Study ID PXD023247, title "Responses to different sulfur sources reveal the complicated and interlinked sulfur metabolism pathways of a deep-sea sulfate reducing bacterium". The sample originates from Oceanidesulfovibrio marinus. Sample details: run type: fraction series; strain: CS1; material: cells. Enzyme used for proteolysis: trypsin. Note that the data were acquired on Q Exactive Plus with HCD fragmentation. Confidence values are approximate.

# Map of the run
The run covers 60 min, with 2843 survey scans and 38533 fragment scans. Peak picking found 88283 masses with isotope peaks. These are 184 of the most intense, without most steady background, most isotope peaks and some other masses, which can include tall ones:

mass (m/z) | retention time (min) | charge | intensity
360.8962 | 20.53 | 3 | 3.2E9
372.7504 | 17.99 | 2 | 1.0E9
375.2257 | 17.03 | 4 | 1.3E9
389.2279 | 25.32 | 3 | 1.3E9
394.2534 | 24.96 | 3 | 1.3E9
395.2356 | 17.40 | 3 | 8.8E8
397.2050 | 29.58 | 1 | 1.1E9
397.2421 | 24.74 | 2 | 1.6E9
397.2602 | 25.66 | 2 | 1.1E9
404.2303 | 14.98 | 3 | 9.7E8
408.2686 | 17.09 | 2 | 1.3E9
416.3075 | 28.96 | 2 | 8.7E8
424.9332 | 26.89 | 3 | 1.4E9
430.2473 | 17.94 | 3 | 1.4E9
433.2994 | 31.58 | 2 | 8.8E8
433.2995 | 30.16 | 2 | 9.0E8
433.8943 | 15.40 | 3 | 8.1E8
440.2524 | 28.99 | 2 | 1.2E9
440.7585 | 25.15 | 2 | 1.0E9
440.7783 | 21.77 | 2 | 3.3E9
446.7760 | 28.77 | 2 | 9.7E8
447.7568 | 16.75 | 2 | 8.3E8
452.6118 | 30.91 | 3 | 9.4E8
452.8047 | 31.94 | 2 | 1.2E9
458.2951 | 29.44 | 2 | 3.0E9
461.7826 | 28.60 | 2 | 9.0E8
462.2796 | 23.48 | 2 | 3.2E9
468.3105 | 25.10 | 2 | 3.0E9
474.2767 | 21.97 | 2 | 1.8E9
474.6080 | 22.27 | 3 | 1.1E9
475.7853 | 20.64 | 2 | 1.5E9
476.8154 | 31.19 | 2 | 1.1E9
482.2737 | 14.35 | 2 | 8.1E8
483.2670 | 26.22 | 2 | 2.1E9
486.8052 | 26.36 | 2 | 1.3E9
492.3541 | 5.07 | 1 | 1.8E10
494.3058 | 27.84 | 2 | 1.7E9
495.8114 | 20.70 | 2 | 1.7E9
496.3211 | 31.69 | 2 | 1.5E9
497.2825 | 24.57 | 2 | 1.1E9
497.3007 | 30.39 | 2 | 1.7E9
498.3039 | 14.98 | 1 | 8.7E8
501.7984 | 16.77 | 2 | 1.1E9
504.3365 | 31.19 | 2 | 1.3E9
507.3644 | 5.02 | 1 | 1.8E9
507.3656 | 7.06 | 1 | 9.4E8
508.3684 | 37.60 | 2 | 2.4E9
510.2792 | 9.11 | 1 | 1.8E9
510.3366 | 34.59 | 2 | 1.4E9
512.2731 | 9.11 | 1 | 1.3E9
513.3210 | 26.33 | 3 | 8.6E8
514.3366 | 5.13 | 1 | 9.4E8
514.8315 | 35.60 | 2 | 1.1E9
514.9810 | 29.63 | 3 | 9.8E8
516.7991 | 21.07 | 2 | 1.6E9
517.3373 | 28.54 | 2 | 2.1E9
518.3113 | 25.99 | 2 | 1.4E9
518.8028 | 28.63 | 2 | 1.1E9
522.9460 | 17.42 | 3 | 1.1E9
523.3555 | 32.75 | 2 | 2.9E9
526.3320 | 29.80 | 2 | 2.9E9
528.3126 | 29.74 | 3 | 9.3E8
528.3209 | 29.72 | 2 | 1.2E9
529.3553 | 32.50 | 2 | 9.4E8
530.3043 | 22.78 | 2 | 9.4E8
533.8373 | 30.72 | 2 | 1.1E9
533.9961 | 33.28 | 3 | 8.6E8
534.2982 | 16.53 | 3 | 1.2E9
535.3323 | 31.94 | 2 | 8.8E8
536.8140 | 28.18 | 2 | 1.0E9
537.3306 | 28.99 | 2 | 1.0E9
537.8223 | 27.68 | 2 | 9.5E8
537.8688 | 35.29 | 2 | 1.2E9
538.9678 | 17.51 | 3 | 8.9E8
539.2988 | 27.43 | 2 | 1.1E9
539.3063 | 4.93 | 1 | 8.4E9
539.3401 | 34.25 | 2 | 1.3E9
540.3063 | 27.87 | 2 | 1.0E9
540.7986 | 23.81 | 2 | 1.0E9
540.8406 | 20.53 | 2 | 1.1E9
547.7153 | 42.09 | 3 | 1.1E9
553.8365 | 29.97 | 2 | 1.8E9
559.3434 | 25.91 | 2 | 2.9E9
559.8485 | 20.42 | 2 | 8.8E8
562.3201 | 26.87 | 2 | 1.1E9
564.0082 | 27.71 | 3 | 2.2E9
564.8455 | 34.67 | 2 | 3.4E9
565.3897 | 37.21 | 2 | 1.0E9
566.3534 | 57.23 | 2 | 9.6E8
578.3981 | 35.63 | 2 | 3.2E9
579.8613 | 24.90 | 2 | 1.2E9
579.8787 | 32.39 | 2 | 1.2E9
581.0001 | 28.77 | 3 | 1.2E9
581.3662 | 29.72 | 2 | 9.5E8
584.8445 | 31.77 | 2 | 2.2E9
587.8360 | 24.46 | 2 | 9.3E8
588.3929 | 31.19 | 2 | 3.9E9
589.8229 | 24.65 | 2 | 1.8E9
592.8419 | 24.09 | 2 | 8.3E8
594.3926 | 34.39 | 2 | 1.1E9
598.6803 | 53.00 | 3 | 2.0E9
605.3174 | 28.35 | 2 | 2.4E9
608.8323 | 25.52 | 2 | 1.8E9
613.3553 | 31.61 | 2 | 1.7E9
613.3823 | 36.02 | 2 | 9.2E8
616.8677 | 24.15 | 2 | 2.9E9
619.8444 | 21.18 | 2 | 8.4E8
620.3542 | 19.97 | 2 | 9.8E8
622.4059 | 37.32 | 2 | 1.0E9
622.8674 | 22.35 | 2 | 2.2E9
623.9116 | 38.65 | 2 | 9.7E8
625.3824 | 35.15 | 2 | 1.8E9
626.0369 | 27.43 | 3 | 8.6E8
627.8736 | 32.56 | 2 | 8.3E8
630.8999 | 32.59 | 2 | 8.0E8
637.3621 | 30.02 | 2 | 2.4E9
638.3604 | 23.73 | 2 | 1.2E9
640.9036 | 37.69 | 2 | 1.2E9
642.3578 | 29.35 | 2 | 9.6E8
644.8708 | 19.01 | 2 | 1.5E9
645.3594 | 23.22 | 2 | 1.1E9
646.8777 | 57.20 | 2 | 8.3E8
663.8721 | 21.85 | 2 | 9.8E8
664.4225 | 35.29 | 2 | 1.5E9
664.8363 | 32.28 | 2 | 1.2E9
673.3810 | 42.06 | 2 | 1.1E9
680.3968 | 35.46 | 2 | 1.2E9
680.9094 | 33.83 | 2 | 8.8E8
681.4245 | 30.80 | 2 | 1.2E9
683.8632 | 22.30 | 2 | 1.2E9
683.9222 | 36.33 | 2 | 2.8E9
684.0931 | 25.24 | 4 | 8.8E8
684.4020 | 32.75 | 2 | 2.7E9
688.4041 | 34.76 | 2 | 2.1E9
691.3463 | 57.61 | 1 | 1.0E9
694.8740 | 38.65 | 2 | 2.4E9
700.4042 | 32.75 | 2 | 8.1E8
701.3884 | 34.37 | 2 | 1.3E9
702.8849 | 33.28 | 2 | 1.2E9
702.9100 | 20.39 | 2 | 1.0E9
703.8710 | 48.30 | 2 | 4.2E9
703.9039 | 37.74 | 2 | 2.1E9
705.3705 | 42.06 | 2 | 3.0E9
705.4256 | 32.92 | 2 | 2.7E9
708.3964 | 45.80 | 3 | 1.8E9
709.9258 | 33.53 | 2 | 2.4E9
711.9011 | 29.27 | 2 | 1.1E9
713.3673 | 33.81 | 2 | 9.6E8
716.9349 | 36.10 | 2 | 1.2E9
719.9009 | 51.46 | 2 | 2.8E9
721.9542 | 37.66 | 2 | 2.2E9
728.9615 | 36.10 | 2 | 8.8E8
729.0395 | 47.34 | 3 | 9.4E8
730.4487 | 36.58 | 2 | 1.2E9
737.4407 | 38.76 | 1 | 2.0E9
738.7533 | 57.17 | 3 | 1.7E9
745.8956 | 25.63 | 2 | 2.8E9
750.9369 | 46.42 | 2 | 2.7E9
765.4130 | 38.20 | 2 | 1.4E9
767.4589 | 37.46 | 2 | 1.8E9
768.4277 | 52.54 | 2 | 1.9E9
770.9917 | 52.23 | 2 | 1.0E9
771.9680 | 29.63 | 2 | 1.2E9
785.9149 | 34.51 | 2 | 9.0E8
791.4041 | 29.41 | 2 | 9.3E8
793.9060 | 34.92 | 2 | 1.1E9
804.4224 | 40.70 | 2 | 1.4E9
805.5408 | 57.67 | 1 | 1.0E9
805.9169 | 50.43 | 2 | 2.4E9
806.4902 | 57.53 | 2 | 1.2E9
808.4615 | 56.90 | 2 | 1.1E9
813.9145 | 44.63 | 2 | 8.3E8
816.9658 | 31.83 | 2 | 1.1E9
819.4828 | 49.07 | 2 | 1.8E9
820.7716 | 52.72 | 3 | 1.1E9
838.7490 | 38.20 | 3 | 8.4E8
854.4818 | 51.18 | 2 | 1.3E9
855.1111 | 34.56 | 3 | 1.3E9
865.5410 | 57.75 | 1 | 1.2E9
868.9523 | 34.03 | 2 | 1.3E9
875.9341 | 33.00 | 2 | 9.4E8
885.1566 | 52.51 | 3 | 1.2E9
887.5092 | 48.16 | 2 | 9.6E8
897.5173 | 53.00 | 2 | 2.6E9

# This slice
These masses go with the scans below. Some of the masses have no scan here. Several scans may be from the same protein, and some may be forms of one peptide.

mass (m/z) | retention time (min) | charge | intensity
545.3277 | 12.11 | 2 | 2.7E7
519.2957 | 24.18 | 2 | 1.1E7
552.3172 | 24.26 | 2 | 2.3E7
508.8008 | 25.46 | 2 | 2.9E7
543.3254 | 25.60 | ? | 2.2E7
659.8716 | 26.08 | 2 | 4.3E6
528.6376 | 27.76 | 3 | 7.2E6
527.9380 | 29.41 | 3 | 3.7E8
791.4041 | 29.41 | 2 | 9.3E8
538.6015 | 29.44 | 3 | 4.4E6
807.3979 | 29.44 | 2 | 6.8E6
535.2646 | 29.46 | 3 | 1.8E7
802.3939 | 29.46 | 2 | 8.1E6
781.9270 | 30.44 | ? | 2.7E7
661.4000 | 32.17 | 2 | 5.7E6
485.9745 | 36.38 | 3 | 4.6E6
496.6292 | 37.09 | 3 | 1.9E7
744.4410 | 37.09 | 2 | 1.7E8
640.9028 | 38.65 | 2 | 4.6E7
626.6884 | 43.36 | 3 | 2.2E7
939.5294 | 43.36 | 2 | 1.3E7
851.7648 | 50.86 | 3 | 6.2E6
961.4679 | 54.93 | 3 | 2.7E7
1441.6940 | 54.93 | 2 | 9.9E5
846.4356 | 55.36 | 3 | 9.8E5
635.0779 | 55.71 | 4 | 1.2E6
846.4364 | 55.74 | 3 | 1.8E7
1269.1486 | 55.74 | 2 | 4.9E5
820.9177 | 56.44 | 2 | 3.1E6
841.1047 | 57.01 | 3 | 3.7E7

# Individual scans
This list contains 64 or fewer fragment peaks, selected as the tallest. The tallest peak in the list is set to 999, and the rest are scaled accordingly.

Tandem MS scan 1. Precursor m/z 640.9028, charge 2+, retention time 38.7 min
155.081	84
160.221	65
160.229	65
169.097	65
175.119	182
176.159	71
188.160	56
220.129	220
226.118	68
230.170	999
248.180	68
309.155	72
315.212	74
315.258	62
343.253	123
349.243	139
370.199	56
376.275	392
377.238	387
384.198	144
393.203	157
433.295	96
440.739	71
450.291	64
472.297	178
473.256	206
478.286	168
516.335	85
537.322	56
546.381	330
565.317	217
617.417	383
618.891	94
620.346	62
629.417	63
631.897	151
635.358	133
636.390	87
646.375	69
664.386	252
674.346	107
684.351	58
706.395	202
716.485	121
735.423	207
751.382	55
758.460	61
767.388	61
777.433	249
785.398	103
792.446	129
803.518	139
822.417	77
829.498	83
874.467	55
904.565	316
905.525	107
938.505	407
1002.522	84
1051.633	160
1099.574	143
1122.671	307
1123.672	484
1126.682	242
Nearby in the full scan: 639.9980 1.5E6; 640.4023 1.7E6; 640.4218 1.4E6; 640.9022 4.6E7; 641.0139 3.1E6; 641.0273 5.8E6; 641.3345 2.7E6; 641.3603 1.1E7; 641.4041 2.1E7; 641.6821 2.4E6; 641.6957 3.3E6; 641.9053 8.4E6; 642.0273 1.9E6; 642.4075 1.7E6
ID: [+229.1629]-FTSVAGLK[+229.1629] [0.99]
Protein: Outer membrane lipid asymmetry maintenance protein MlaD (mlaD, A0A6P1ZKG5)
Peak annotations:
230.170 cleaved tag
349.243 a1
376.275 y1
377.238 b1
450.291 a2
478.286 b2
537.322 a3
546.381 y3
565.317 b3
617.417 y4
631.897 parent-H2O^2
636.390 a4
646.375 b4-H2O
664.386 b4
716.485 y5
735.423 b5
792.446 b6
803.518 y6
904.565 y7
905.525 b7

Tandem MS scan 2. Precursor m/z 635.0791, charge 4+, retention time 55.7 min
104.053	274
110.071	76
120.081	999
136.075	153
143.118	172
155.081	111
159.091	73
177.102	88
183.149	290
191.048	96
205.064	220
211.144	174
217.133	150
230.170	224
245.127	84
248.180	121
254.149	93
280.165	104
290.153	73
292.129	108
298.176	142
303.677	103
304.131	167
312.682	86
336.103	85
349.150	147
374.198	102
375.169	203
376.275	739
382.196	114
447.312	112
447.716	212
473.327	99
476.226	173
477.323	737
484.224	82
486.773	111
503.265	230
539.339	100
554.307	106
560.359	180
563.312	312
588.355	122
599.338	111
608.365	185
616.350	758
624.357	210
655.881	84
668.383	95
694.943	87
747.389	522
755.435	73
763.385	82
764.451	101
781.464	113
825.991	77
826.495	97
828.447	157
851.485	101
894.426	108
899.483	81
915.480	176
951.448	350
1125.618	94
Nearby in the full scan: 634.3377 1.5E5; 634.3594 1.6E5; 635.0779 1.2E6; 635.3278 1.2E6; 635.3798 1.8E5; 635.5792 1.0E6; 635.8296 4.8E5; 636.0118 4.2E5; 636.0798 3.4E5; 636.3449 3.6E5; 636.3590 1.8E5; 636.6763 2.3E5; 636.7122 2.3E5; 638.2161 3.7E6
ID: [+229.1629]-GDTIMM[+15.9949]GIGGFSPLSGFM[+15.9949]TK[+229.1629] [0.70] or [+229.1629]-GDTIM[+15.9949]MGIGGFSPLSGFM[+15.9949]TK[+229.1629] [0.30]
Positional isomers that this scan does not fully resolve.
Protein: sulfate adenylyltransferase (sat, A0A6P1ZKR7)
Peak annotations for the leading candidate:
104.053 imm M
120.081 imm F
183.149 int(PL-CO)
205.064 int(M[+15.9949]G)
211.144 int(PL)
230.170 cleaved tag
280.165 int(SPL-H2O)
292.129 int(GFS)
298.176 int(SPL)
303.677 y3-H2O^2
312.682 y3^2
336.103 int(MM[+15.9949]G)
349.150 int(GGFS)
375.169 int(M[+15.9949]GIG)
376.275 y1
477.323 y2
503.265 b3
554.307 y8-H2O^2
560.359 y3-CH4SO
563.312 y8^2
588.355 a4
616.350 b4
624.357 y3
747.389 b5
764.451 y5-CH4SO
828.447 y5
851.485 y6-CH4SO
894.426 b6
915.480 y6
951.448 b7
1125.618 y8

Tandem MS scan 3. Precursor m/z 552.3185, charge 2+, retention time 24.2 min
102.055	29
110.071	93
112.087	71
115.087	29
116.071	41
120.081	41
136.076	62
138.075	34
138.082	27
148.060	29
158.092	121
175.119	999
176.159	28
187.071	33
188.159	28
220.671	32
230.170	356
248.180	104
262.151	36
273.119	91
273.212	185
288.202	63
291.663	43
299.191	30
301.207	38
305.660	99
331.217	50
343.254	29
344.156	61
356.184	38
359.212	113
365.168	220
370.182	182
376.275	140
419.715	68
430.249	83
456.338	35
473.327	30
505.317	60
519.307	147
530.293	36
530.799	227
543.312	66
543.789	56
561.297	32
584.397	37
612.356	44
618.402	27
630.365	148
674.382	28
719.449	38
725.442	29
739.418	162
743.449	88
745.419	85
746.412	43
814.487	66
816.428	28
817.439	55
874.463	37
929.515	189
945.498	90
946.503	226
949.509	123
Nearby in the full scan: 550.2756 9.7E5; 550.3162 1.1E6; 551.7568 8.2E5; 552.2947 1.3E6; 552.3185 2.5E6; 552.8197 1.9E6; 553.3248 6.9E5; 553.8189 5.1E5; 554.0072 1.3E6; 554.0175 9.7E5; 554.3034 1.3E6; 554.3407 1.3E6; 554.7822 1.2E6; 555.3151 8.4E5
ID: [+229.1629]-EALSLADR [0.99]
Protein: ABC transporter ATP-binding protein (E8L03_18090, A0ABX6NJ93)
Peak annotations:
102.055 imm E
112.087 imm R-NH3
158.092 y1-NH3
175.119 y1
230.170 cleaved tag
273.119 y2-NH3
331.217 a1
344.156 y3-NH3
359.212 b1
430.249 b2
543.312 parent-H2O^2
561.297 y5
612.356 b4-H2O
630.365 b4
674.382 y6
725.442 b5-H2O
743.449 b5
745.419 y7
814.487 b6
929.515 b7

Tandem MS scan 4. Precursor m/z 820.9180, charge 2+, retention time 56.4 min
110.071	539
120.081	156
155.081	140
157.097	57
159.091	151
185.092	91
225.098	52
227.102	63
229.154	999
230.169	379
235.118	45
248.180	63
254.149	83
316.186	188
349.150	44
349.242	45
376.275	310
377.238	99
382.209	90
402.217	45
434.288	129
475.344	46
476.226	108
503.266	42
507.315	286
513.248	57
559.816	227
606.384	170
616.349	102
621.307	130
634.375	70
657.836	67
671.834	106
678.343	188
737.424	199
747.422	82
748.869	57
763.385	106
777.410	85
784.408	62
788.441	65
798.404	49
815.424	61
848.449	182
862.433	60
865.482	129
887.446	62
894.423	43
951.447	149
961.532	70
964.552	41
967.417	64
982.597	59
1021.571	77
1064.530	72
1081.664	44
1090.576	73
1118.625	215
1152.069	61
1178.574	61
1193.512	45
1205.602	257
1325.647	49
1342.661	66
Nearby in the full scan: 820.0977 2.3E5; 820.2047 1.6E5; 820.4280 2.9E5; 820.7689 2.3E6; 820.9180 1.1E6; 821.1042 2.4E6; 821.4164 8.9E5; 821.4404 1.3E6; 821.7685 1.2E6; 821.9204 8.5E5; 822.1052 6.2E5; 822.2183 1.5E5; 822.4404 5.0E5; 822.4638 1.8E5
ID: [+229.1629]-GDTIM[+15.9949]MGIGGFSPL [0.99]
Protein: sulfate adenylyltransferase (sat, A0A6P1ZKR7)
Peak annotations:
120.081 imm F
229.154 y2
230.169 cleaved tag
316.186 y3
349.150 int(GGFS)
402.217 b2
503.266 b3
616.349 b4
763.385 b5
887.446 b7-CH4SO
894.423 b6
951.447 b7
1064.530 b8
1178.574 b10
1325.647 b11

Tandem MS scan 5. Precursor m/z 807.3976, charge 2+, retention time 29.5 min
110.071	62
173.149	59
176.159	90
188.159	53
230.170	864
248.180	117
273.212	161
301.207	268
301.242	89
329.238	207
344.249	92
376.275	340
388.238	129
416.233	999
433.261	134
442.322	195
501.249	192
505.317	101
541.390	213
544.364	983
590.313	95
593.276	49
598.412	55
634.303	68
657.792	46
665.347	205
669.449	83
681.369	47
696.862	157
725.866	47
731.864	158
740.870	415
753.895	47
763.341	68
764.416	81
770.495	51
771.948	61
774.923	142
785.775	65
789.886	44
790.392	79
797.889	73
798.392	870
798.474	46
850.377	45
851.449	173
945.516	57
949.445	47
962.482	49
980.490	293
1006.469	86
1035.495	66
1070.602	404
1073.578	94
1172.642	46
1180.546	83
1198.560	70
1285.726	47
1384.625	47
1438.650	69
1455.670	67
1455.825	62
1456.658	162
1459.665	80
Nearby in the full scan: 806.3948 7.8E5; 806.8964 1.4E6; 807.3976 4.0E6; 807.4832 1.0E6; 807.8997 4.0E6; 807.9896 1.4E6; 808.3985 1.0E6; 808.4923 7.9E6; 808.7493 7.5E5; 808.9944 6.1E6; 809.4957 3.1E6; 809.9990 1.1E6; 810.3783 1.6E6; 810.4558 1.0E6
ID: [+229.1629]-ADW[+31.9898]ESVC[+57.0215]EK[+229.1629] [0.90]
Protein: sulfate adenylyltransferase (sat, A0A6P1ZKR7)
Peak annotations:
230.170 cleaved tag
273.212 a1
301.207 b1
376.275 y1
388.238 a2
416.233 b2
505.317 y2
634.303 b3
665.347 y3
763.341 b4
764.416 y4
798.392 parent-H2O^2
850.377 b5
851.449 y5
949.445 b6
962.482 y6-H2O
980.490 y6
1180.546 y7-H2O
1198.560 y7

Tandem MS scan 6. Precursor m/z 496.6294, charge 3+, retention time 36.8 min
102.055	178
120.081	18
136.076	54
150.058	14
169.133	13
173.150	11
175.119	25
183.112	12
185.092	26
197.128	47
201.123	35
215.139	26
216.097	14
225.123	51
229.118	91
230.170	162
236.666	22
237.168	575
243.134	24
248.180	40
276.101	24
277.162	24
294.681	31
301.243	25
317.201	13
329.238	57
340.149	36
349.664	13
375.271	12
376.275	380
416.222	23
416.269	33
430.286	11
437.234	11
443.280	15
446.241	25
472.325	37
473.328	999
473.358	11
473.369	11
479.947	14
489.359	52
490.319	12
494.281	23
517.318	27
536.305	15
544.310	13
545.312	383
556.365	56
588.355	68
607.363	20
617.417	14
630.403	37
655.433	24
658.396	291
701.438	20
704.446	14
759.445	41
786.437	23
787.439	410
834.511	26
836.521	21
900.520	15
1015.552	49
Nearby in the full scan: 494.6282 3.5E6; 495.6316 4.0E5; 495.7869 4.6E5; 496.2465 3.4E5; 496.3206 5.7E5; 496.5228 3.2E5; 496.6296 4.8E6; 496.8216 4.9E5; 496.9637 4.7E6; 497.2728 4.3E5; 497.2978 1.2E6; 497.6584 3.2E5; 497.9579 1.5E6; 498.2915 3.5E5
ID: [+229.1629]-VSEIELDPK[+229.1629] [0.99]
Protein: Outer membrane lipid asymmetry maintenance protein MlaD (mlaD, A0A6P1ZKG5)
Peak annotations:
102.055 imm E
201.123 int(LD-CO)
215.139 int(EI-CO)
225.123 int(EI-H2O)
229.118 int(LD)
230.170 cleaved tag
237.168 y2^2
243.134 int(EI)
294.681 y3^2
301.243 a1
329.238 b1
376.275 y1
416.269 b2
473.328 y2
517.318 a3
545.312 b3
588.355 y3
630.403 a4
658.396 b4
701.438 y4
759.445 a5
787.439 b5
900.520 b6
1015.552 b7

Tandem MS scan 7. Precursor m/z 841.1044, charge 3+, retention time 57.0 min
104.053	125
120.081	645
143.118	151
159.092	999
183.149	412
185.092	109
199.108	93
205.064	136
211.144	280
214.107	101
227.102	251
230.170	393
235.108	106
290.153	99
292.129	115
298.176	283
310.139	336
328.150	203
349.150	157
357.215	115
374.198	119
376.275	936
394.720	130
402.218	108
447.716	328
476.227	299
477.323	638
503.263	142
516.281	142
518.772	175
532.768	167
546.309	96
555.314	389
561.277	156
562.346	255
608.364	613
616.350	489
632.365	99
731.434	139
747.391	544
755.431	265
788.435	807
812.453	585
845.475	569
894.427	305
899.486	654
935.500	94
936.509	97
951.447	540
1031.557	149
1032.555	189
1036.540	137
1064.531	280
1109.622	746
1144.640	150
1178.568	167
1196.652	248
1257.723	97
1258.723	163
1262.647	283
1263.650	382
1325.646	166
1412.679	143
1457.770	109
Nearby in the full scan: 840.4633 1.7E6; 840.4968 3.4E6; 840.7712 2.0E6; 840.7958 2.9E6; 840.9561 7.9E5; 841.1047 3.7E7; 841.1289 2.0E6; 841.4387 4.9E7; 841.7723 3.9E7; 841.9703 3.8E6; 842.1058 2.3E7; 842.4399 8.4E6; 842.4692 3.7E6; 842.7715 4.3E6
Compared with scan 4, the neutral mass is about 880.47 Da heavier. The peaks in common include that scan's b2, b3, b4, b6, b7, b8, b10 and b11. Shifted by that mass: scan 4's y2 to 1109.622 (y8 here), y3 to 1196.652 (y9 here).
ID: [+229.1629]-GDTIMM[+15.9949]GIGGFSPLSGFMTK[+229.1629] [0.99]
Protein: sulfate adenylyltransferase (sat, A0A6P1ZKR7)
Peak annotations:
104.053 imm M
120.081 imm F
183.149 int(PL-CO)
185.092 int(SP)
205.064 int(M[+15.9949]G)
211.144 int(PL)
230.170 cleaved tag
235.108 int(FS)
292.129 int(GFS)
298.176 int(SPL)
349.150 int(GGFS)
376.275 y1
402.218 b2
477.323 y2
503.263 b3
546.309 y8-H2O^2
555.314 y8^2
608.364 y3
616.350 b4
747.391 b5
755.431 y4
812.453 y5
894.427 b6
899.486 y6
951.447 b7
1036.540 a8
1064.531 b8
1109.622 y8
1178.568 b10
1196.652 y9
1325.646 b11
1412.679 b12
1457.770 y12

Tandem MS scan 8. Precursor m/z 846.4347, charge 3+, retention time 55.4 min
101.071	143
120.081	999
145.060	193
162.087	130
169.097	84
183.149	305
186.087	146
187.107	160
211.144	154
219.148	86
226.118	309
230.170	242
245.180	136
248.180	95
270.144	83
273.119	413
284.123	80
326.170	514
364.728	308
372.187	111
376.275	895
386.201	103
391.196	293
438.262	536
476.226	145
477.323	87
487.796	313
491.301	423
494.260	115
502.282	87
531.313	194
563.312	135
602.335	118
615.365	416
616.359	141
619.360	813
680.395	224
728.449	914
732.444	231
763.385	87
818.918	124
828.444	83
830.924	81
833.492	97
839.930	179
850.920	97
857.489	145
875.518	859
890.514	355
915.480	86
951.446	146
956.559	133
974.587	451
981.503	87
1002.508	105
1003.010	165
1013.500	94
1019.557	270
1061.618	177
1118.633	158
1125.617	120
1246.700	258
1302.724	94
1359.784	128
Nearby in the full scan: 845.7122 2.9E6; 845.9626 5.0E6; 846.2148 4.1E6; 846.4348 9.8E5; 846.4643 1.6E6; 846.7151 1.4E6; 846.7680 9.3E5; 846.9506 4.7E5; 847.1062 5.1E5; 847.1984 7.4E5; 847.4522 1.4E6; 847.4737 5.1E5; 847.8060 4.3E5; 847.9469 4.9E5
Relative to scan 7, this peptide measures about 15.99 Da heavier. The peaks in common include that scan's b7, y1 and y2. Moved by the same mass, divided by the ion's charge: that scan's b5 to 763.385, y5 to 828.444, y6 to 915.480, y8 to 1125.617, y8^2 to 563.312.
ID: [+229.1629]-GDTIM[+15.9949]MGIGGFSPLSGFM[+15.9949]TK[+229.1629] [0.85]
Protein: sulfate adenylyltransferase (sat, A0A6P1ZKR7)
Peak annotations:
120.081 imm F
230.170 cleaved tag
376.275 y1
477.323 y2
531.313 y8-CH4SO^2
563.312 y8^2
763.385 b5
828.444 y5
915.480 y6
951.446 b7
1061.618 y8-CH4SO
1125.617 y8

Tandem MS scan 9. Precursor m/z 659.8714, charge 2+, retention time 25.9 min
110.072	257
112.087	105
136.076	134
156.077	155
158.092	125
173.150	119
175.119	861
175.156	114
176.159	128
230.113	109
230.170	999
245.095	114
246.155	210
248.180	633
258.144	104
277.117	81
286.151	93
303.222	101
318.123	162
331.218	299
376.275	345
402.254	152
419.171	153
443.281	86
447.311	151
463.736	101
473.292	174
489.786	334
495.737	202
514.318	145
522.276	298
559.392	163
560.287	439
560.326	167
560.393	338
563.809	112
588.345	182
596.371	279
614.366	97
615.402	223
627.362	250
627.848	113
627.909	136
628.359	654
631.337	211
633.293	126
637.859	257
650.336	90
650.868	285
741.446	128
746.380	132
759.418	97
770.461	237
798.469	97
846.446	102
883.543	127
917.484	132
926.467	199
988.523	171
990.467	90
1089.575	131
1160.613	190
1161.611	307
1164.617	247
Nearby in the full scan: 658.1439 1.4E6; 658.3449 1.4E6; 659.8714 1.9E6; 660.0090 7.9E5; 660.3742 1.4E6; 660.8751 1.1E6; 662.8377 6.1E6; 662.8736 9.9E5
ID: [+229.1629]-TAASPLLTC[+57.0215]R [0.99]
Protein: ABC transporter ATP-binding protein (E8L03_18090, A0ABX6NJ93)
Peak annotations:
112.087 imm R-NH3
158.092 y1-NH3
175.119 y1
230.113 int(AAS)
230.170 cleaved tag
303.222 a1
318.123 y2-NH3
331.218 b1
402.254 b2
419.171 y3-NH3
473.292 b3
560.326 b4
650.868 parent-H2O^2
759.418 y6
770.461 b6
846.446 y7
883.543 b7
917.484 y8
988.523 y9

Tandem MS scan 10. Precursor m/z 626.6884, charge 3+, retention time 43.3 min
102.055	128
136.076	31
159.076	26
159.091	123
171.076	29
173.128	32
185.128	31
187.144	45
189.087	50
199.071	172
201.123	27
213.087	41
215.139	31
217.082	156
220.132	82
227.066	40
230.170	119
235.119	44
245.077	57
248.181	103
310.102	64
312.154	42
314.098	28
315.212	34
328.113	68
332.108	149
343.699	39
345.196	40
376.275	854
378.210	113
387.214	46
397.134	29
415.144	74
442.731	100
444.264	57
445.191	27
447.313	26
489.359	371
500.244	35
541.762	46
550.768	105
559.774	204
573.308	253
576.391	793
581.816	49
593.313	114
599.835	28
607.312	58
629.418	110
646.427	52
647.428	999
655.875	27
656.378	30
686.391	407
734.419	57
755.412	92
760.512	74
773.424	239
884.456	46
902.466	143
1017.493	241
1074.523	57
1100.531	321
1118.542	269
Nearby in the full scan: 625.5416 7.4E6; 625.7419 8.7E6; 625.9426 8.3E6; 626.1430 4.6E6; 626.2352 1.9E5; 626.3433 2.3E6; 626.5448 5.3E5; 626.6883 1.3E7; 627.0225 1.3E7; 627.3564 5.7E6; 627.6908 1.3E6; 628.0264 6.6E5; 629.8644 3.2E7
ID: [+229.1629]-DVELSEDTIASIK[+229.1629] [0.99]
Protein: Outer membrane lipid asymmetry maintenance protein MlaD (mlaD, A0A6P1ZKG5)
Peak annotations:
102.055 imm E
159.076 int(AS)
173.128 int(LS-CO)
185.128 int(IA)
187.144 int(TI-CO)
189.087 int(SE-CO)
199.071 int(SE-H2O)
201.123 int(LS)
215.139 int(TI)
217.082 int(SE)
227.066 int(ED-H2O)
230.170 cleaved tag
245.077 int(ED)
314.098 int(SED-H2O)
315.212 y4-H2O^2
332.108 int(SED)
345.196 b1
376.275 y1
444.264 b2
445.191 int(LSED)
489.359 y2
573.308 b3
576.391 y3
629.418 y4-H2O
647.428 y4
686.391 b4
755.412 b5-H2O
760.512 y5
773.424 b5
884.456 b6-H2O
902.466 b6
1017.493 b7
1100.531 b8-H2O
1118.542 b8

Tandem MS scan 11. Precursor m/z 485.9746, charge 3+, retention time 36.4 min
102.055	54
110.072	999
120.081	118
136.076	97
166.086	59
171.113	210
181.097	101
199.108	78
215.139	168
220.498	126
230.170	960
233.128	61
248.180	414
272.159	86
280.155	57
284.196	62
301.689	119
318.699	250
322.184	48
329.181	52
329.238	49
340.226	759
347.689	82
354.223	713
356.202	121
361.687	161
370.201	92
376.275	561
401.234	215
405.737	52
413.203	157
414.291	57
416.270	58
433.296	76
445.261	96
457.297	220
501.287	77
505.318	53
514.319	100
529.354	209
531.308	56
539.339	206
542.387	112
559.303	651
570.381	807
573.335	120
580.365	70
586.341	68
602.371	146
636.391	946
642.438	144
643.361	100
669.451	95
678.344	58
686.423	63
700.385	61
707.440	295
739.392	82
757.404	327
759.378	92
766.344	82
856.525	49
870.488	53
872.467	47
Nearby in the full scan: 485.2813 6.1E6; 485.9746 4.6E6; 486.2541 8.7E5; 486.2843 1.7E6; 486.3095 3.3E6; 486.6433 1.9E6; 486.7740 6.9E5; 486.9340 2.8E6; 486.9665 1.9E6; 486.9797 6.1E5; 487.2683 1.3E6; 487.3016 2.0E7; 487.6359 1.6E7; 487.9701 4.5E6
ID: [+229.1629]-VQLHIPYK[+229.1629] [0.99]
Protein: PaaI family thioesterase (E8L03_13265, A0ABX6NHW2)
Peak annotations:
110.072 imm H
136.076 imm Y
230.170 cleaved tag
318.699 y3^2
329.238 b1
354.223 b4^2
376.275 y1
457.297 b2
539.339 y2
542.387 a3
570.381 b3
636.391 y3
707.440 b4

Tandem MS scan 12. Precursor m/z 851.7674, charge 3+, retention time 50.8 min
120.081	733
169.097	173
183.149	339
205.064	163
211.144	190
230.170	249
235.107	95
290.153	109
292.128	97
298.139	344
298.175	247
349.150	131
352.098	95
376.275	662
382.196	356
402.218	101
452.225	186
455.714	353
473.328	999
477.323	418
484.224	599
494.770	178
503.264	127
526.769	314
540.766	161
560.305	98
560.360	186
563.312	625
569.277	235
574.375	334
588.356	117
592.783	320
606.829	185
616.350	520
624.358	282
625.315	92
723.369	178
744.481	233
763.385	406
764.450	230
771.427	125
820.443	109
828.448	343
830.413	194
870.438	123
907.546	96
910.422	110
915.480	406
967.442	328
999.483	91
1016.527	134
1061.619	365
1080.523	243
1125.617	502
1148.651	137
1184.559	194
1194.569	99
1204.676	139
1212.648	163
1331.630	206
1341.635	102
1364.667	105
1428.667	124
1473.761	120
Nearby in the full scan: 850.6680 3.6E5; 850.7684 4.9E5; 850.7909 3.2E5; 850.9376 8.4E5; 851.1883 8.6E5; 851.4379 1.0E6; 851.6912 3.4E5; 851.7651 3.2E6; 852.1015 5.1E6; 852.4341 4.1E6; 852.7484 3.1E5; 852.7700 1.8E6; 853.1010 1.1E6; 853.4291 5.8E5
Relative to scan 8, the neutral mass is about 16.00 Da heavier. Shared peaks include scan 8's y1, y2, y5, y6, y8 and y8^2. Moved by the same mass: that scan's b7 to 967.442.
ID: [+229.1629]-GDTIMM[+31.9898]GIGGFSPLSGFM[+15.9949]TK[+229.1629] [0.55] or [+229.1629]-GDTIM[+31.9898]MGIGGFSPLSGFM[+15.9949]TK[+229.1629] [0.35]
Positional isomers that this scan does not fully resolve.
Protein: sulfate adenylyltransferase (sat, A0A6P1ZKR7)
Peak annotations for the leading candidate:
120.081 imm F
230.170 cleaved tag
292.128 int(GFS)
298.175 int(SPL)
349.150 int(GGFS)
352.098 int(MM[+31.9898]G)
376.275 y1
402.218 b2
477.323 y2
503.264 b3
560.360 y3-CH4SO
563.312 y8^2
588.356 a4
606.829 y9^2
616.350 b4
624.358 y3
764.450 y5-CH4SO
771.427 y4
828.448 y5
910.422 b6
915.480 y6
967.442 b7
1061.619 y8-CH4SO
1080.523 b8
1125.617 y8
1148.651 y9-CH4SO
1194.569 b10
1212.648 y9
1341.635 b11
1428.667 b12
1473.761 y12

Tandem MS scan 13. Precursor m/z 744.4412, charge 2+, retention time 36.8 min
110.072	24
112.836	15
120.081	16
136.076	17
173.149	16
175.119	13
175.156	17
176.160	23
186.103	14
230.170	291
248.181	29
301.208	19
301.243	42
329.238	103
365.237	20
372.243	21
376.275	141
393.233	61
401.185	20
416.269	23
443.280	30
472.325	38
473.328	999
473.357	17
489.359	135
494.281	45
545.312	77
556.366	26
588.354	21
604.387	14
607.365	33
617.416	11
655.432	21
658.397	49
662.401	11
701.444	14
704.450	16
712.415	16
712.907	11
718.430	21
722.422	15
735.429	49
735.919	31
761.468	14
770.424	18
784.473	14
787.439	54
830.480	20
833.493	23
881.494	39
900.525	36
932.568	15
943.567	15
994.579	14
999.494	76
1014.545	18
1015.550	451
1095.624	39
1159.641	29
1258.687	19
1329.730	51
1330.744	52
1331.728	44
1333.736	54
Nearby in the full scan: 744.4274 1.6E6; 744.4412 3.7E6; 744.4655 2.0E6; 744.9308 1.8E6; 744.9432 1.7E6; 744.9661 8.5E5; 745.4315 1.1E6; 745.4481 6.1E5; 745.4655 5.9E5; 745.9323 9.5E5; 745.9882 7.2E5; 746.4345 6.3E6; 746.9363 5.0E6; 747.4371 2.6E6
Same neutral mass as scan 6, in a different charge state and at about the same time. Recurring here: scan 6's b4, b5, b6, b7, y1, y2, y3 and y4.
ID: [+229.1629]-VSEIELDPK[+229.1629] [0.99]
Protein: Outer membrane lipid asymmetry maintenance protein MlaD (mlaD, A0A6P1ZKG5)
Peak annotations:
230.170 cleaved tag
301.243 a1
329.238 b1
376.275 y1
416.269 b2
473.328 y2
545.312 b3
588.354 y3
658.397 b4
701.444 y4
735.429 parent-H2O^2
735.919 parent-NH3^2
787.439 b5
830.480 y5
900.525 b6
943.567 y6
1015.550 b7
1159.641 y8

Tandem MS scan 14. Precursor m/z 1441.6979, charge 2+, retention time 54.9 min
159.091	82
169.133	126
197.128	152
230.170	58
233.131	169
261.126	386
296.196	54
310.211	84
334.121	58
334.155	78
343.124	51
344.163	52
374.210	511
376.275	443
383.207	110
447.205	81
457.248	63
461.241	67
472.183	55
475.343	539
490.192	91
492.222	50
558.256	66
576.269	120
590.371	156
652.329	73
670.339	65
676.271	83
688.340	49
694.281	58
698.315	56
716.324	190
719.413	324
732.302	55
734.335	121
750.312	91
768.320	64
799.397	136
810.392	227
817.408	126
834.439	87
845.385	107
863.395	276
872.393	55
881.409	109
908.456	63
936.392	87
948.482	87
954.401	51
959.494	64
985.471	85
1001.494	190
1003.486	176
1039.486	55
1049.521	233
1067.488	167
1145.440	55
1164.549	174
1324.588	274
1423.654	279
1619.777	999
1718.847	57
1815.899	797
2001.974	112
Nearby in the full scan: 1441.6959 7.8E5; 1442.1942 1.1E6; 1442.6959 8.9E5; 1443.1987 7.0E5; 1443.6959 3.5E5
ID: M[+15.9949]LLSDGTFWPVPVVC[+57.0215]DTNDEDVK[+229.1629] [0.99]
Protein: sulfate adenylyltransferase (sat, A0A6P1ZKR7)
Peak annotations:
159.091 imm W
197.128 b2-CH4SO
230.170 cleaved tag
233.131 a2
261.126 b2
296.196 int(VPV)
310.211 b3-CH4SO
334.155 int(FW)
374.210 b3
376.275 y1
383.207 int(WPV)
461.241 b4
475.343 y2
492.222 int(GTFW)
558.256 b5-H2O
576.269 b5
590.371 y3
670.339 b7-CH4SO
716.324 b7-H2O
719.413 y4
734.335 b7
810.392 y12^2
817.408 y5-NH3
834.439 y5
863.395 b8-H2O
881.409 b8
908.456 y14^2
948.482 y6
1001.494 y15^2
1003.486 b9-CH4SO
1039.486 a9
1049.521 y7
1067.488 b9
1324.588 y9
1423.654 y10
1619.777 y12
1815.899 y14
2001.974 y15

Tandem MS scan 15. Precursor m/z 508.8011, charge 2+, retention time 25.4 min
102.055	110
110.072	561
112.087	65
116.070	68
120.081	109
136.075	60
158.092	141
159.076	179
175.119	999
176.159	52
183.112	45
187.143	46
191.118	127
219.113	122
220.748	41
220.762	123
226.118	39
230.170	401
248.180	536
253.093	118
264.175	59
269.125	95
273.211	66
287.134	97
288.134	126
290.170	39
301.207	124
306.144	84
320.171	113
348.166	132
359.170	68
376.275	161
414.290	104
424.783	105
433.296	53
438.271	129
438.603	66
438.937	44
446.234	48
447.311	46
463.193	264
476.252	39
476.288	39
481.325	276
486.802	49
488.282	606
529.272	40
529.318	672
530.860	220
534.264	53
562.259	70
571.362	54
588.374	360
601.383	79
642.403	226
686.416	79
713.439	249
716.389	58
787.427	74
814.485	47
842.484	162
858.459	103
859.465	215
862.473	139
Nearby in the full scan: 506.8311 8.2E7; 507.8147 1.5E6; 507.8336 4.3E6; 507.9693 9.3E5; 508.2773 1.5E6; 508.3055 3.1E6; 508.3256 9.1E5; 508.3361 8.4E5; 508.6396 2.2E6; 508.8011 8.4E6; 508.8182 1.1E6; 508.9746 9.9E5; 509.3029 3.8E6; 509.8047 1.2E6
ID: [+229.1629]-ALDLAER [0.98]
Protein: ABC transporter ATP-binding protein (E8L03_18090, A0ABX6NJ93)
Peak annotations:
102.055 imm E
112.087 imm R-NH3
158.092 y1-NH3
175.119 y1
230.170 cleaved tag
273.211 a1
287.134 y2-NH3
301.207 b1
414.290 b2
488.282 y4
529.318 b3
642.403 b4
713.439 b5
716.389 y6
814.485 a6
842.484 b6

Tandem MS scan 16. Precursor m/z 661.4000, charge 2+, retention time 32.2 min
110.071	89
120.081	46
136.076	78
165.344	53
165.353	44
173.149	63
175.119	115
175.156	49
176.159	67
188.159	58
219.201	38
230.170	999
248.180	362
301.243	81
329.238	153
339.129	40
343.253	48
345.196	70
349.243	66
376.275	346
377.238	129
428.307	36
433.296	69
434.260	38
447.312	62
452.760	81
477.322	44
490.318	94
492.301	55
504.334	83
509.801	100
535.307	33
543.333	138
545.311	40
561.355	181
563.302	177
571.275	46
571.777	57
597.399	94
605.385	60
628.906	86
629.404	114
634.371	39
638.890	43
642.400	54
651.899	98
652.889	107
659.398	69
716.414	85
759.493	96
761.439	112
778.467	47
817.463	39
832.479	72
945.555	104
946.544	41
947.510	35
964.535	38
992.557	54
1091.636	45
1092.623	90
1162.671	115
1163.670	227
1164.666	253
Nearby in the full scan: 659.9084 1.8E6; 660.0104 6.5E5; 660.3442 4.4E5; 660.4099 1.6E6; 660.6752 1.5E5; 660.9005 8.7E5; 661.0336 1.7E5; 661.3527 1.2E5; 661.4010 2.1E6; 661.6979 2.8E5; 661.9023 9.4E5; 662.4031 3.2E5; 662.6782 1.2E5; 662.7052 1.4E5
ID: [+229.1629]-FGEVVANK[+229.1629] [0.99]
Protein: ABC transporter ATP-binding protein (E8L03_18090, A0ABX6NJ93)
Peak annotations:
120.081 imm F
230.170 cleaved tag
349.243 a1
376.275 y1
377.238 b1
434.260 b2
490.318 y2
535.307 a3
561.355 y3
563.302 b3
652.889 parent-NH3^2
759.493 y5
761.439 b5
832.479 b6
945.555 y7

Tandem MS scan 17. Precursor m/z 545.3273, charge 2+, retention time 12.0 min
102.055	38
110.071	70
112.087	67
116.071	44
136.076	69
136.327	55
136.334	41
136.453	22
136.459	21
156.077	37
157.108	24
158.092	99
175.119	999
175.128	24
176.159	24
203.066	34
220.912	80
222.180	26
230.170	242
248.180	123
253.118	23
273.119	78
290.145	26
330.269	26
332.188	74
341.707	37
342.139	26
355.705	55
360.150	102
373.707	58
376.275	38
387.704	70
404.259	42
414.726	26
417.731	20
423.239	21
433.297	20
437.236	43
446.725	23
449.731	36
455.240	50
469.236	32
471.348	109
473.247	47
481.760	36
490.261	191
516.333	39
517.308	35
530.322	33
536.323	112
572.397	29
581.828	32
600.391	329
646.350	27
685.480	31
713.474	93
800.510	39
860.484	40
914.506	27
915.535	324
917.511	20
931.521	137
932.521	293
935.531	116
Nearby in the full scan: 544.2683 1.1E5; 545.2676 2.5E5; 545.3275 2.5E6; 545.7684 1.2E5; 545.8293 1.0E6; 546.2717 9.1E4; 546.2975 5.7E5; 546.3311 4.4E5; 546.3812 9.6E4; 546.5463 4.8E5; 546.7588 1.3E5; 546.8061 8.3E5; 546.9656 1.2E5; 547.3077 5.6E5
ID: K[+229.1629]IEISDR [0.25] or [+229.1629]-KIEISDR [0.20]
Positional isomers that this scan does not fully resolve.
Protein: sulfate adenylyltransferase (sat, A0A6P1ZKR7), if the peptide is right
Peak annotations for the leading candidate:
102.055 imm E
112.087 imm R-NH3
157.108 y1-H2O
158.092 y1-NH3
175.119 y1
203.066 int(SD)
230.170 cleaved tag
273.119 y2-NH3
290.145 y2
330.269 a1
360.150 y3-NH3
471.348 b2
490.261 y4
536.323 parent-H2O^2
572.397 a3
600.391 b3
685.480 a4
713.474 b4
800.510 b5
915.535 b6

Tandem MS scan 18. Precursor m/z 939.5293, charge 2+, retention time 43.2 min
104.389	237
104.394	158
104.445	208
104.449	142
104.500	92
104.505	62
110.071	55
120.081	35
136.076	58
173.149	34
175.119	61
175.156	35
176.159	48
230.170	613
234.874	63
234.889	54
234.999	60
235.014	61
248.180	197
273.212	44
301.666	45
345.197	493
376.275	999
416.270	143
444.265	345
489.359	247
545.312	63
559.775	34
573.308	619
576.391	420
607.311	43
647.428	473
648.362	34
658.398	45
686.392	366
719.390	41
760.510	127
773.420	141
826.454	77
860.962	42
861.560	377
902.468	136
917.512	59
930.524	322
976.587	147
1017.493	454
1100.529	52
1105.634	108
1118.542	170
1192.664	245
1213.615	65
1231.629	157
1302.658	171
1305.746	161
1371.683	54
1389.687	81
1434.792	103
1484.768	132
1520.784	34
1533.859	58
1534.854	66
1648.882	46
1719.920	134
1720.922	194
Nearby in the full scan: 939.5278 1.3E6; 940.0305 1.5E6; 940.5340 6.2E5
The same neutral mass as scan 10, at another charge and at about the same time. The peaks in common include that scan's b6, b7, b8, y1, y2, y3, y4 and y5.
ID: [+229.1629]-DVELSEDTIASIK[+229.1629] [0.99]
Protein: Outer membrane lipid asymmetry maintenance protein MlaD (mlaD, A0A6P1ZKG5)
Peak annotations:
230.170 cleaved tag
345.197 b1
376.275 y1
416.270 a2
444.265 b2
489.359 y2
545.312 a3
573.308 b3
576.391 y3
647.428 y4
658.398 a4
686.392 b4
760.510 y5
773.420 b5
861.560 y6
902.468 b6
930.524 parent-H2O^2
976.587 y7
1017.493 b7
1100.529 b8-H2O
1105.634 y8
1118.542 b8
1192.664 y9
1213.615 b9-H2O
1231.629 b9
1302.658 b10
1305.746 y10
1371.683 b11-H2O
1389.687 b11
1434.792 y11
1484.768 b12-H2O
1533.859 y12
1534.854 y12 iso1

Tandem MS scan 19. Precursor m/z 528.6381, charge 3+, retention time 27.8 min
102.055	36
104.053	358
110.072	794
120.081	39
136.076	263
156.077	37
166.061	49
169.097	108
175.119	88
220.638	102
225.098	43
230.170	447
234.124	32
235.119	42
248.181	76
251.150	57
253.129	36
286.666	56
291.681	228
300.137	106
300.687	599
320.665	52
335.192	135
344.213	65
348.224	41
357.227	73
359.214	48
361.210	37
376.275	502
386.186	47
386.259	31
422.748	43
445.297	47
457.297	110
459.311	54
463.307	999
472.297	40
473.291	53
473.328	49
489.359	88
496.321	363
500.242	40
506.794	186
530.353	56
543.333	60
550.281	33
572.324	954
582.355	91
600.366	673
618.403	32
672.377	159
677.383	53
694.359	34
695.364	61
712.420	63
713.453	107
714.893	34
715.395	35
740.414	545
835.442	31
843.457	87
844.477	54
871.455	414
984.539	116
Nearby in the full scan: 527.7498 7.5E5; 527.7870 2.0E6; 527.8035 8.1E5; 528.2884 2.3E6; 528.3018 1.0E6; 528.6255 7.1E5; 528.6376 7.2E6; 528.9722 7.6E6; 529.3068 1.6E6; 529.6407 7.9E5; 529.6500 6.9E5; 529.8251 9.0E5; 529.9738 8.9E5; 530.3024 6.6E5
ID: [+229.1629]-NLDPAMIHSK[+229.1629] [0.99]
Protein: ABC transporter ATP-binding protein (E8L03_18090, A0ABX6NJ93)
Peak annotations:
104.053 imm M
110.072 imm H
169.097 int(PA)
225.098 int(HS)
230.170 cleaved tag
251.150 int(IH)
291.681 y3-H2O^2
300.137 int(PAM)
300.687 y3^2
344.213 b1
348.224 y4-H2O^2
357.227 y4^2
376.275 y1
422.748 y5^2
445.297 y2-H2O
457.297 b2
463.307 y2
506.794 y7^2
550.281 int(PAMIH)
572.324 b3
582.355 y3-H2O
600.366 y3
712.420 a5
713.453 y4
740.414 b5
843.457 a6
871.455 b6
984.539 b7

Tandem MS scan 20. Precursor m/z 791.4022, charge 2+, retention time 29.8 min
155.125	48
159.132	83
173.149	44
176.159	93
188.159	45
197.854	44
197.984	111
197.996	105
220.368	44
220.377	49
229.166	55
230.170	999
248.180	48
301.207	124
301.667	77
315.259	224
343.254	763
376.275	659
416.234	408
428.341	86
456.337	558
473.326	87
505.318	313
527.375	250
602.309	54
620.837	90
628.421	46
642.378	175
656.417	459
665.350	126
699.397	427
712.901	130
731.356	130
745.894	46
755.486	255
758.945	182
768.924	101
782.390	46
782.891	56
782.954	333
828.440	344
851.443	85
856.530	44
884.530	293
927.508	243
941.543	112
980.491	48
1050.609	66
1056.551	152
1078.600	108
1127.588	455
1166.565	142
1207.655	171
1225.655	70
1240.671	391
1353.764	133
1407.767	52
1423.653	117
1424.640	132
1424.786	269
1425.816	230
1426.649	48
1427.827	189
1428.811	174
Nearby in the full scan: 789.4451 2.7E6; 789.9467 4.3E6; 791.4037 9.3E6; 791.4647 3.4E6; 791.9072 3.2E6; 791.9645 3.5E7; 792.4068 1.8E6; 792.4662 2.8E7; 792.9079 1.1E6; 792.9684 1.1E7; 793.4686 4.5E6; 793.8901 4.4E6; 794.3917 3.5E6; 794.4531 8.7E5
Against scan 5, this peptide measures about 31.99 Da lighter. The peaks in common include scan 5's b1, b2, y1, y2, y3, y5 and y6. Shifted by that mass: that scan's b3 to 602.309, b4 to 731.356, y7 to 1166.565.
ID: [+229.1629]-ADWESVC[+57.0215]EK[+229.1629] [0.99]
Protein: sulfate adenylyltransferase (sat, A0A6P1ZKR7)
Peak annotations:
230.170 cleaved tag
301.207 b1
376.275 y1
416.234 b2
505.318 y2
602.309 b3
665.350 y3
731.356 b4
782.390 parent-H2O^2
782.891 parent-NH3^2
851.443 y5
980.491 y6
1166.565 y7
Further peaks fit a co-eluting peptide: [+229.1629]-LIAEVEGHEK[+229.1629], charge 2, m/z 791.96; its peaks: b2 456.337, b3 527.375, y3 642.378, b4 656.417, y4 699.397, b5 755.486, y5 828.440, b6 884.530, y6 927.508, b7 941.543, y7 1056.551, b8 1078.600, y8 1127.588, b9 1207.655, y9 1240.671

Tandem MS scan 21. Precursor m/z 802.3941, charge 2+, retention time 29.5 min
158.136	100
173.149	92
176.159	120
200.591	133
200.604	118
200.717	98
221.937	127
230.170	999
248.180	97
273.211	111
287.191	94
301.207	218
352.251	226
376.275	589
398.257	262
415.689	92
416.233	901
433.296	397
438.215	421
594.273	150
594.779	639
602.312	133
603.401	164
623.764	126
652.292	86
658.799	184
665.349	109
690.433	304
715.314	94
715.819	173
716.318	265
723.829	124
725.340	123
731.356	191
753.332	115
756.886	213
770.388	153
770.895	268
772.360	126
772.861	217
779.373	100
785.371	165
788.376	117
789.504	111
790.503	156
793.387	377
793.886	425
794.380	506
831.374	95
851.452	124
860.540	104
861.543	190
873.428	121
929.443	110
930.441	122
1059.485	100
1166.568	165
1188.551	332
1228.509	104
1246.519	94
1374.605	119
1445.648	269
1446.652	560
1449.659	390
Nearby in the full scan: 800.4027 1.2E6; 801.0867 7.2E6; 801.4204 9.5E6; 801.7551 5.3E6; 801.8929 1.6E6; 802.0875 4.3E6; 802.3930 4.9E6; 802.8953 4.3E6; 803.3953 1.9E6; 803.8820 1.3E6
Against scan 20, this peptide measures about 21.98 Da heavier. Shared peaks include scan 20's b1, b2, b3, y1, y3 and y5. Moved by the same mass: scan 20's b4 to 753.332, y7 to 1188.551.
ID: [+229.1629]-ADWESVC[+57.0215]EK[+229.1629] + a sodium ion in place of a proton (+21.982 Da) (site open) [0.90]
Protein: sulfate adenylyltransferase (sat, A0A6P1ZKR7)
Peak annotations:
230.170 cleaved tag
273.211 a1
301.207 b1
376.275 y1
416.233 b2
594.779 y7^2
602.312 b3
652.292 y8^2
665.349 y3
725.340 a4
753.332 b4
793.387 parent-H2O^2
793.886 parent-NH3^2
851.452 y5
1188.551 y7
1228.509 b8

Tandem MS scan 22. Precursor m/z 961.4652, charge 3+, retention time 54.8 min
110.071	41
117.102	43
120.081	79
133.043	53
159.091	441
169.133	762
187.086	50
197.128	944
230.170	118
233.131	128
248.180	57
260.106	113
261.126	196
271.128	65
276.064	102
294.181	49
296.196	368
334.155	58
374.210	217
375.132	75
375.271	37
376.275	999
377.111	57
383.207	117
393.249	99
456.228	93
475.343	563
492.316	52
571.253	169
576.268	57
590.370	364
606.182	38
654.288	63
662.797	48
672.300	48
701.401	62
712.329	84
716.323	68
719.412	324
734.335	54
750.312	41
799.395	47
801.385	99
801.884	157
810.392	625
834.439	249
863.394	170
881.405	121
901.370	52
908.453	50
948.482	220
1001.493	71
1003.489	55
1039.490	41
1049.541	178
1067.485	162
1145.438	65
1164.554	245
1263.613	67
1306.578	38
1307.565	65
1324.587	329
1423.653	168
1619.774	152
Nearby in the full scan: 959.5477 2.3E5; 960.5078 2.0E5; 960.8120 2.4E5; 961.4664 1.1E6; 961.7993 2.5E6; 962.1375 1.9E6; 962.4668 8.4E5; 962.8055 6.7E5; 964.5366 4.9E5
Same neutral mass as scan 14, in a different charge state and at about the same time. Shared peaks include that scan's y5, y6, y9, y10, y12, y12^2, y14^2 and y15^2.
ID: M[+15.9949]LLSDGTFWPVPVVC[+57.0215]DTNDEDVK[+229.1629] [0.99]
Protein: sulfate adenylyltransferase (sat, A0A6P1ZKR7)
Peak annotations:
120.081 imm F
133.043 imm C(cam)
159.091 imm W
197.128 b2-CH4SO
230.170 cleaved tag
233.131 a2
260.106 int(VC[+57.0215])
261.126 b2
276.064 int(C[+57.0215]D)
294.181 int(PVP)
296.196 int(VPV)
334.155 int(FW)
374.210 b3
375.132 int(VC[+57.0215]D)
376.275 y1
377.111 int(C[+57.0215]DT)
383.207 int(WPV)
393.249 int(PVPV)
456.228 int(PVVC[+57.0215])
475.343 y2
492.316 int(PVPVV)
571.253 int(PVVC[+57.0215]D)
576.268 b5
590.370 y3
654.288 y9-NH3^2
662.797 y9^2
672.300 int(PVVC[+57.0215]DT)
701.401 y4-H2O
712.329 y10^2
716.323 b7-H2O
719.412 y4
734.335 b7
801.385 y12-H2O^2
801.884 y12-NH3^2
810.392 y12^2
834.439 y5
863.394 b8-H2O
881.405 b8
908.453 y14^2
948.482 y6
1001.493 y15^2
1003.489 b9-CH4SO
1039.490 a9
1067.485 b9
1263.613 b11
1306.578 y9-H2O
1307.565 y9-NH3
1324.587 y9
1423.653 y10
1619.774 y12

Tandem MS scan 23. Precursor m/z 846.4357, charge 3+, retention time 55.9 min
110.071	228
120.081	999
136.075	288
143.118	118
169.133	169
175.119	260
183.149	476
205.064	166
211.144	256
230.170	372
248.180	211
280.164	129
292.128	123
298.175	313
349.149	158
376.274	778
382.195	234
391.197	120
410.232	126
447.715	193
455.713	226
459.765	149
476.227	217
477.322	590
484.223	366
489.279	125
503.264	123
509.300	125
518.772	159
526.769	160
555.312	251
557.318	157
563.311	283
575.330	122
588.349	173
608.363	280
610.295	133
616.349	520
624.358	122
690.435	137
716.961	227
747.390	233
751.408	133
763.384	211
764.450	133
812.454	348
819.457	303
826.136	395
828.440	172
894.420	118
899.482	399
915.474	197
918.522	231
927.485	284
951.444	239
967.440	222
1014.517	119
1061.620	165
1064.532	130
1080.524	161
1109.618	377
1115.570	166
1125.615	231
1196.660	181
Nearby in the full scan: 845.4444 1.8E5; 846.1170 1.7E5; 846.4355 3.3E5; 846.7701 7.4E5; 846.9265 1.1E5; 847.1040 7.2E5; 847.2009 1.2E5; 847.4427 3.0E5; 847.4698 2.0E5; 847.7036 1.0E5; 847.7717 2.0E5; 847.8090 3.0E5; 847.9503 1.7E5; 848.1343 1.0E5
Same precursor as scan 8. A modification may sit on another residue here, which would move the fragments between the two sites. Recurring here: that scan's b5, y1 and y2.
ID: [+229.1629]-GDTIM[+15.9949]M[+15.9949]GIGGFSPLSGFMTK[+229.1629] [0.85] or [+229.1629]-GDTIM[+15.9949]MGIGGFSPLSGFM[+15.9949]TK[+229.1629] [0.10]
Positional isomers that this scan does not fully resolve.
Protein: sulfate adenylyltransferase (sat, A0A6P1ZKR7)
Peak annotations for the leading candidate:
120.081 imm F
230.170 cleaved tag
280.164 int(SPL-H2O)
292.128 int(GFS)
298.175 int(SPL)
349.149 int(GGFS)
376.274 y1
477.322 y2
503.264 b3
555.312 y8^2
608.363 y3
616.349 b4
763.384 b5
812.454 y5
899.482 y6
967.440 b7
1080.524 b8
1109.618 y8
1196.660 y9

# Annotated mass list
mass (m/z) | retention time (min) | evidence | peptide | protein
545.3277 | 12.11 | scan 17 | K[+229.1629]IEISDR (only a guess) | sat, if the peptide is right
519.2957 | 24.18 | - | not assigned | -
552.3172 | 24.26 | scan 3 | [+229.1629]-EALSLADR | ABC transporter ATP-binding protein (A0ABX6NJ93)
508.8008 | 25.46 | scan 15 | [+229.1629]-ALDLAER | ABC transporter ATP-binding protein (A0ABX6NJ93)
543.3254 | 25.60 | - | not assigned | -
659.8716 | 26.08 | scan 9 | [+229.1629]-TAASPLLTC[+57.0215]R | ABC transporter ATP-binding protein (A0ABX6NJ93)
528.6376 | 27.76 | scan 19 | [+229.1629]-NLDPAMIHSK[+229.1629] | ABC transporter ATP-binding protein (A0ABX6NJ93)
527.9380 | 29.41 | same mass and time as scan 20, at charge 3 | [+229.1629]-ADWESVC[+57.0215]EK[+229.1629] | sat
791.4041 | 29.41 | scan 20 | [+229.1629]-ADWESVC[+57.0215]EK[+229.1629] | sat
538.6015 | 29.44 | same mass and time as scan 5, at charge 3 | [+229.1629]-ADW[+31.9898]ESVC[+57.0215]EK[+229.1629] | sat
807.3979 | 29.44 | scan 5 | [+229.1629]-ADW[+31.9898]ESVC[+57.0215]EK[+229.1629] | sat
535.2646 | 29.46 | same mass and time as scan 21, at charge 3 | [+229.1629]-ADWESVC[+57.0215]EK[+229.1629], carrying a sodium ion in place of a proton (+21.982 Da) at an undetermined site | sat
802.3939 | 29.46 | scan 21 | [+229.1629]-ADWESVC[+57.0215]EK[+229.1629] plus a sodium ion in place of a proton (+21.982 Da), site not determined | sat
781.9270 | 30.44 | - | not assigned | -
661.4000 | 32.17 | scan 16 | [+229.1629]-FGEVVANK[+229.1629] | ABC transporter ATP-binding protein (A0ABX6NJ93)
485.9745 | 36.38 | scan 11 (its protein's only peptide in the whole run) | [+229.1629]-VQLHIPYK[+229.1629] | PaaI family thioesterase (A0ABX6NHW2) (rests on one peptide)
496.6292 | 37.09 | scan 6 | [+229.1629]-VSEIELDPK[+229.1629] | mlaD
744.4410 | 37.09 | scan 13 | [+229.1629]-VSEIELDPK[+229.1629] | mlaD
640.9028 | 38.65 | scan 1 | [+229.1629]-FTSVAGLK[+229.1629] | mlaD
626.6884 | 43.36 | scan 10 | [+229.1629]-DVELSEDTIASIK[+229.1629] | mlaD
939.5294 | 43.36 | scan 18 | [+229.1629]-DVELSEDTIASIK[+229.1629] | mlaD
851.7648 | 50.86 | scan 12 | [+229.1629]-GDTIMM[+31.9898]GIGGFSPLSGFM[+15.9949]TK[+229.1629] (site uncertain) | sat
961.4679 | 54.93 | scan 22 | M[+15.9949]LLSDGTFWPVPVVC[+57.0215]DTNDEDVK[+229.1629] | sat
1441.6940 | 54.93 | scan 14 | M[+15.9949]LLSDGTFWPVPVVC[+57.0215]DTNDEDVK[+229.1629] | sat
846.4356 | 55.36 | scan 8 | [+229.1629]-GDTIM[+15.9949]MGIGGFSPLSGFM[+15.9949]TK[+229.1629] | sat
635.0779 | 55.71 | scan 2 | [+229.1629]-GDTIMM[+15.9949]GIGGFSPLSGFM[+15.9949]TK[+229.1629] (site uncertain) | sat
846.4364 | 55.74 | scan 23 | [+229.1629]-GDTIM[+15.9949]M[+15.9949]GIGGFSPLSGFMTK[+229.1629] (site uncertain) | sat
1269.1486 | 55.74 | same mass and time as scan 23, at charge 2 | [+229.1629]-GDTIM[+15.9949]M[+15.9949]GIGGFSPLSGFMTK[+229.1629] (site uncertain) | sat
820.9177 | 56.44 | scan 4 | [+229.1629]-GDTIM[+15.9949]MGIGGFSPL | sat
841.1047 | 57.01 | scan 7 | [+229.1629]-GDTIMM[+15.9949]GIGGFSPLSGFMTK[+229.1629] | sat

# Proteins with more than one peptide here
- Scans 1, 6, 10, 13 and 18: 3 peptides of Outer membrane lipid asymmetry maintenance protein MlaD (mlaD, A0A6P1ZKG5). These scans cover residues 45-52, 67-75 and 88-100 of its 149 residues.
- Scans 2, 4, 5, 7, 8, 12, 14, 20, 21, 22 and 23: 4 peptides of sulfate adenylyltransferase (sat, A0A6P1ZKR7). These scans cover residues 44-95 of its 428 residues. Scan 17 may belong here too.
- Scans 3, 9, 15, 16 and 19: 5 peptides of ABC transporter ATP-binding protein (E8L03_18090, A0ABX6NJ93). These scans cover residues 2-11, 17-24, 120-126, 221-230 and 477-484 of its 520 residues.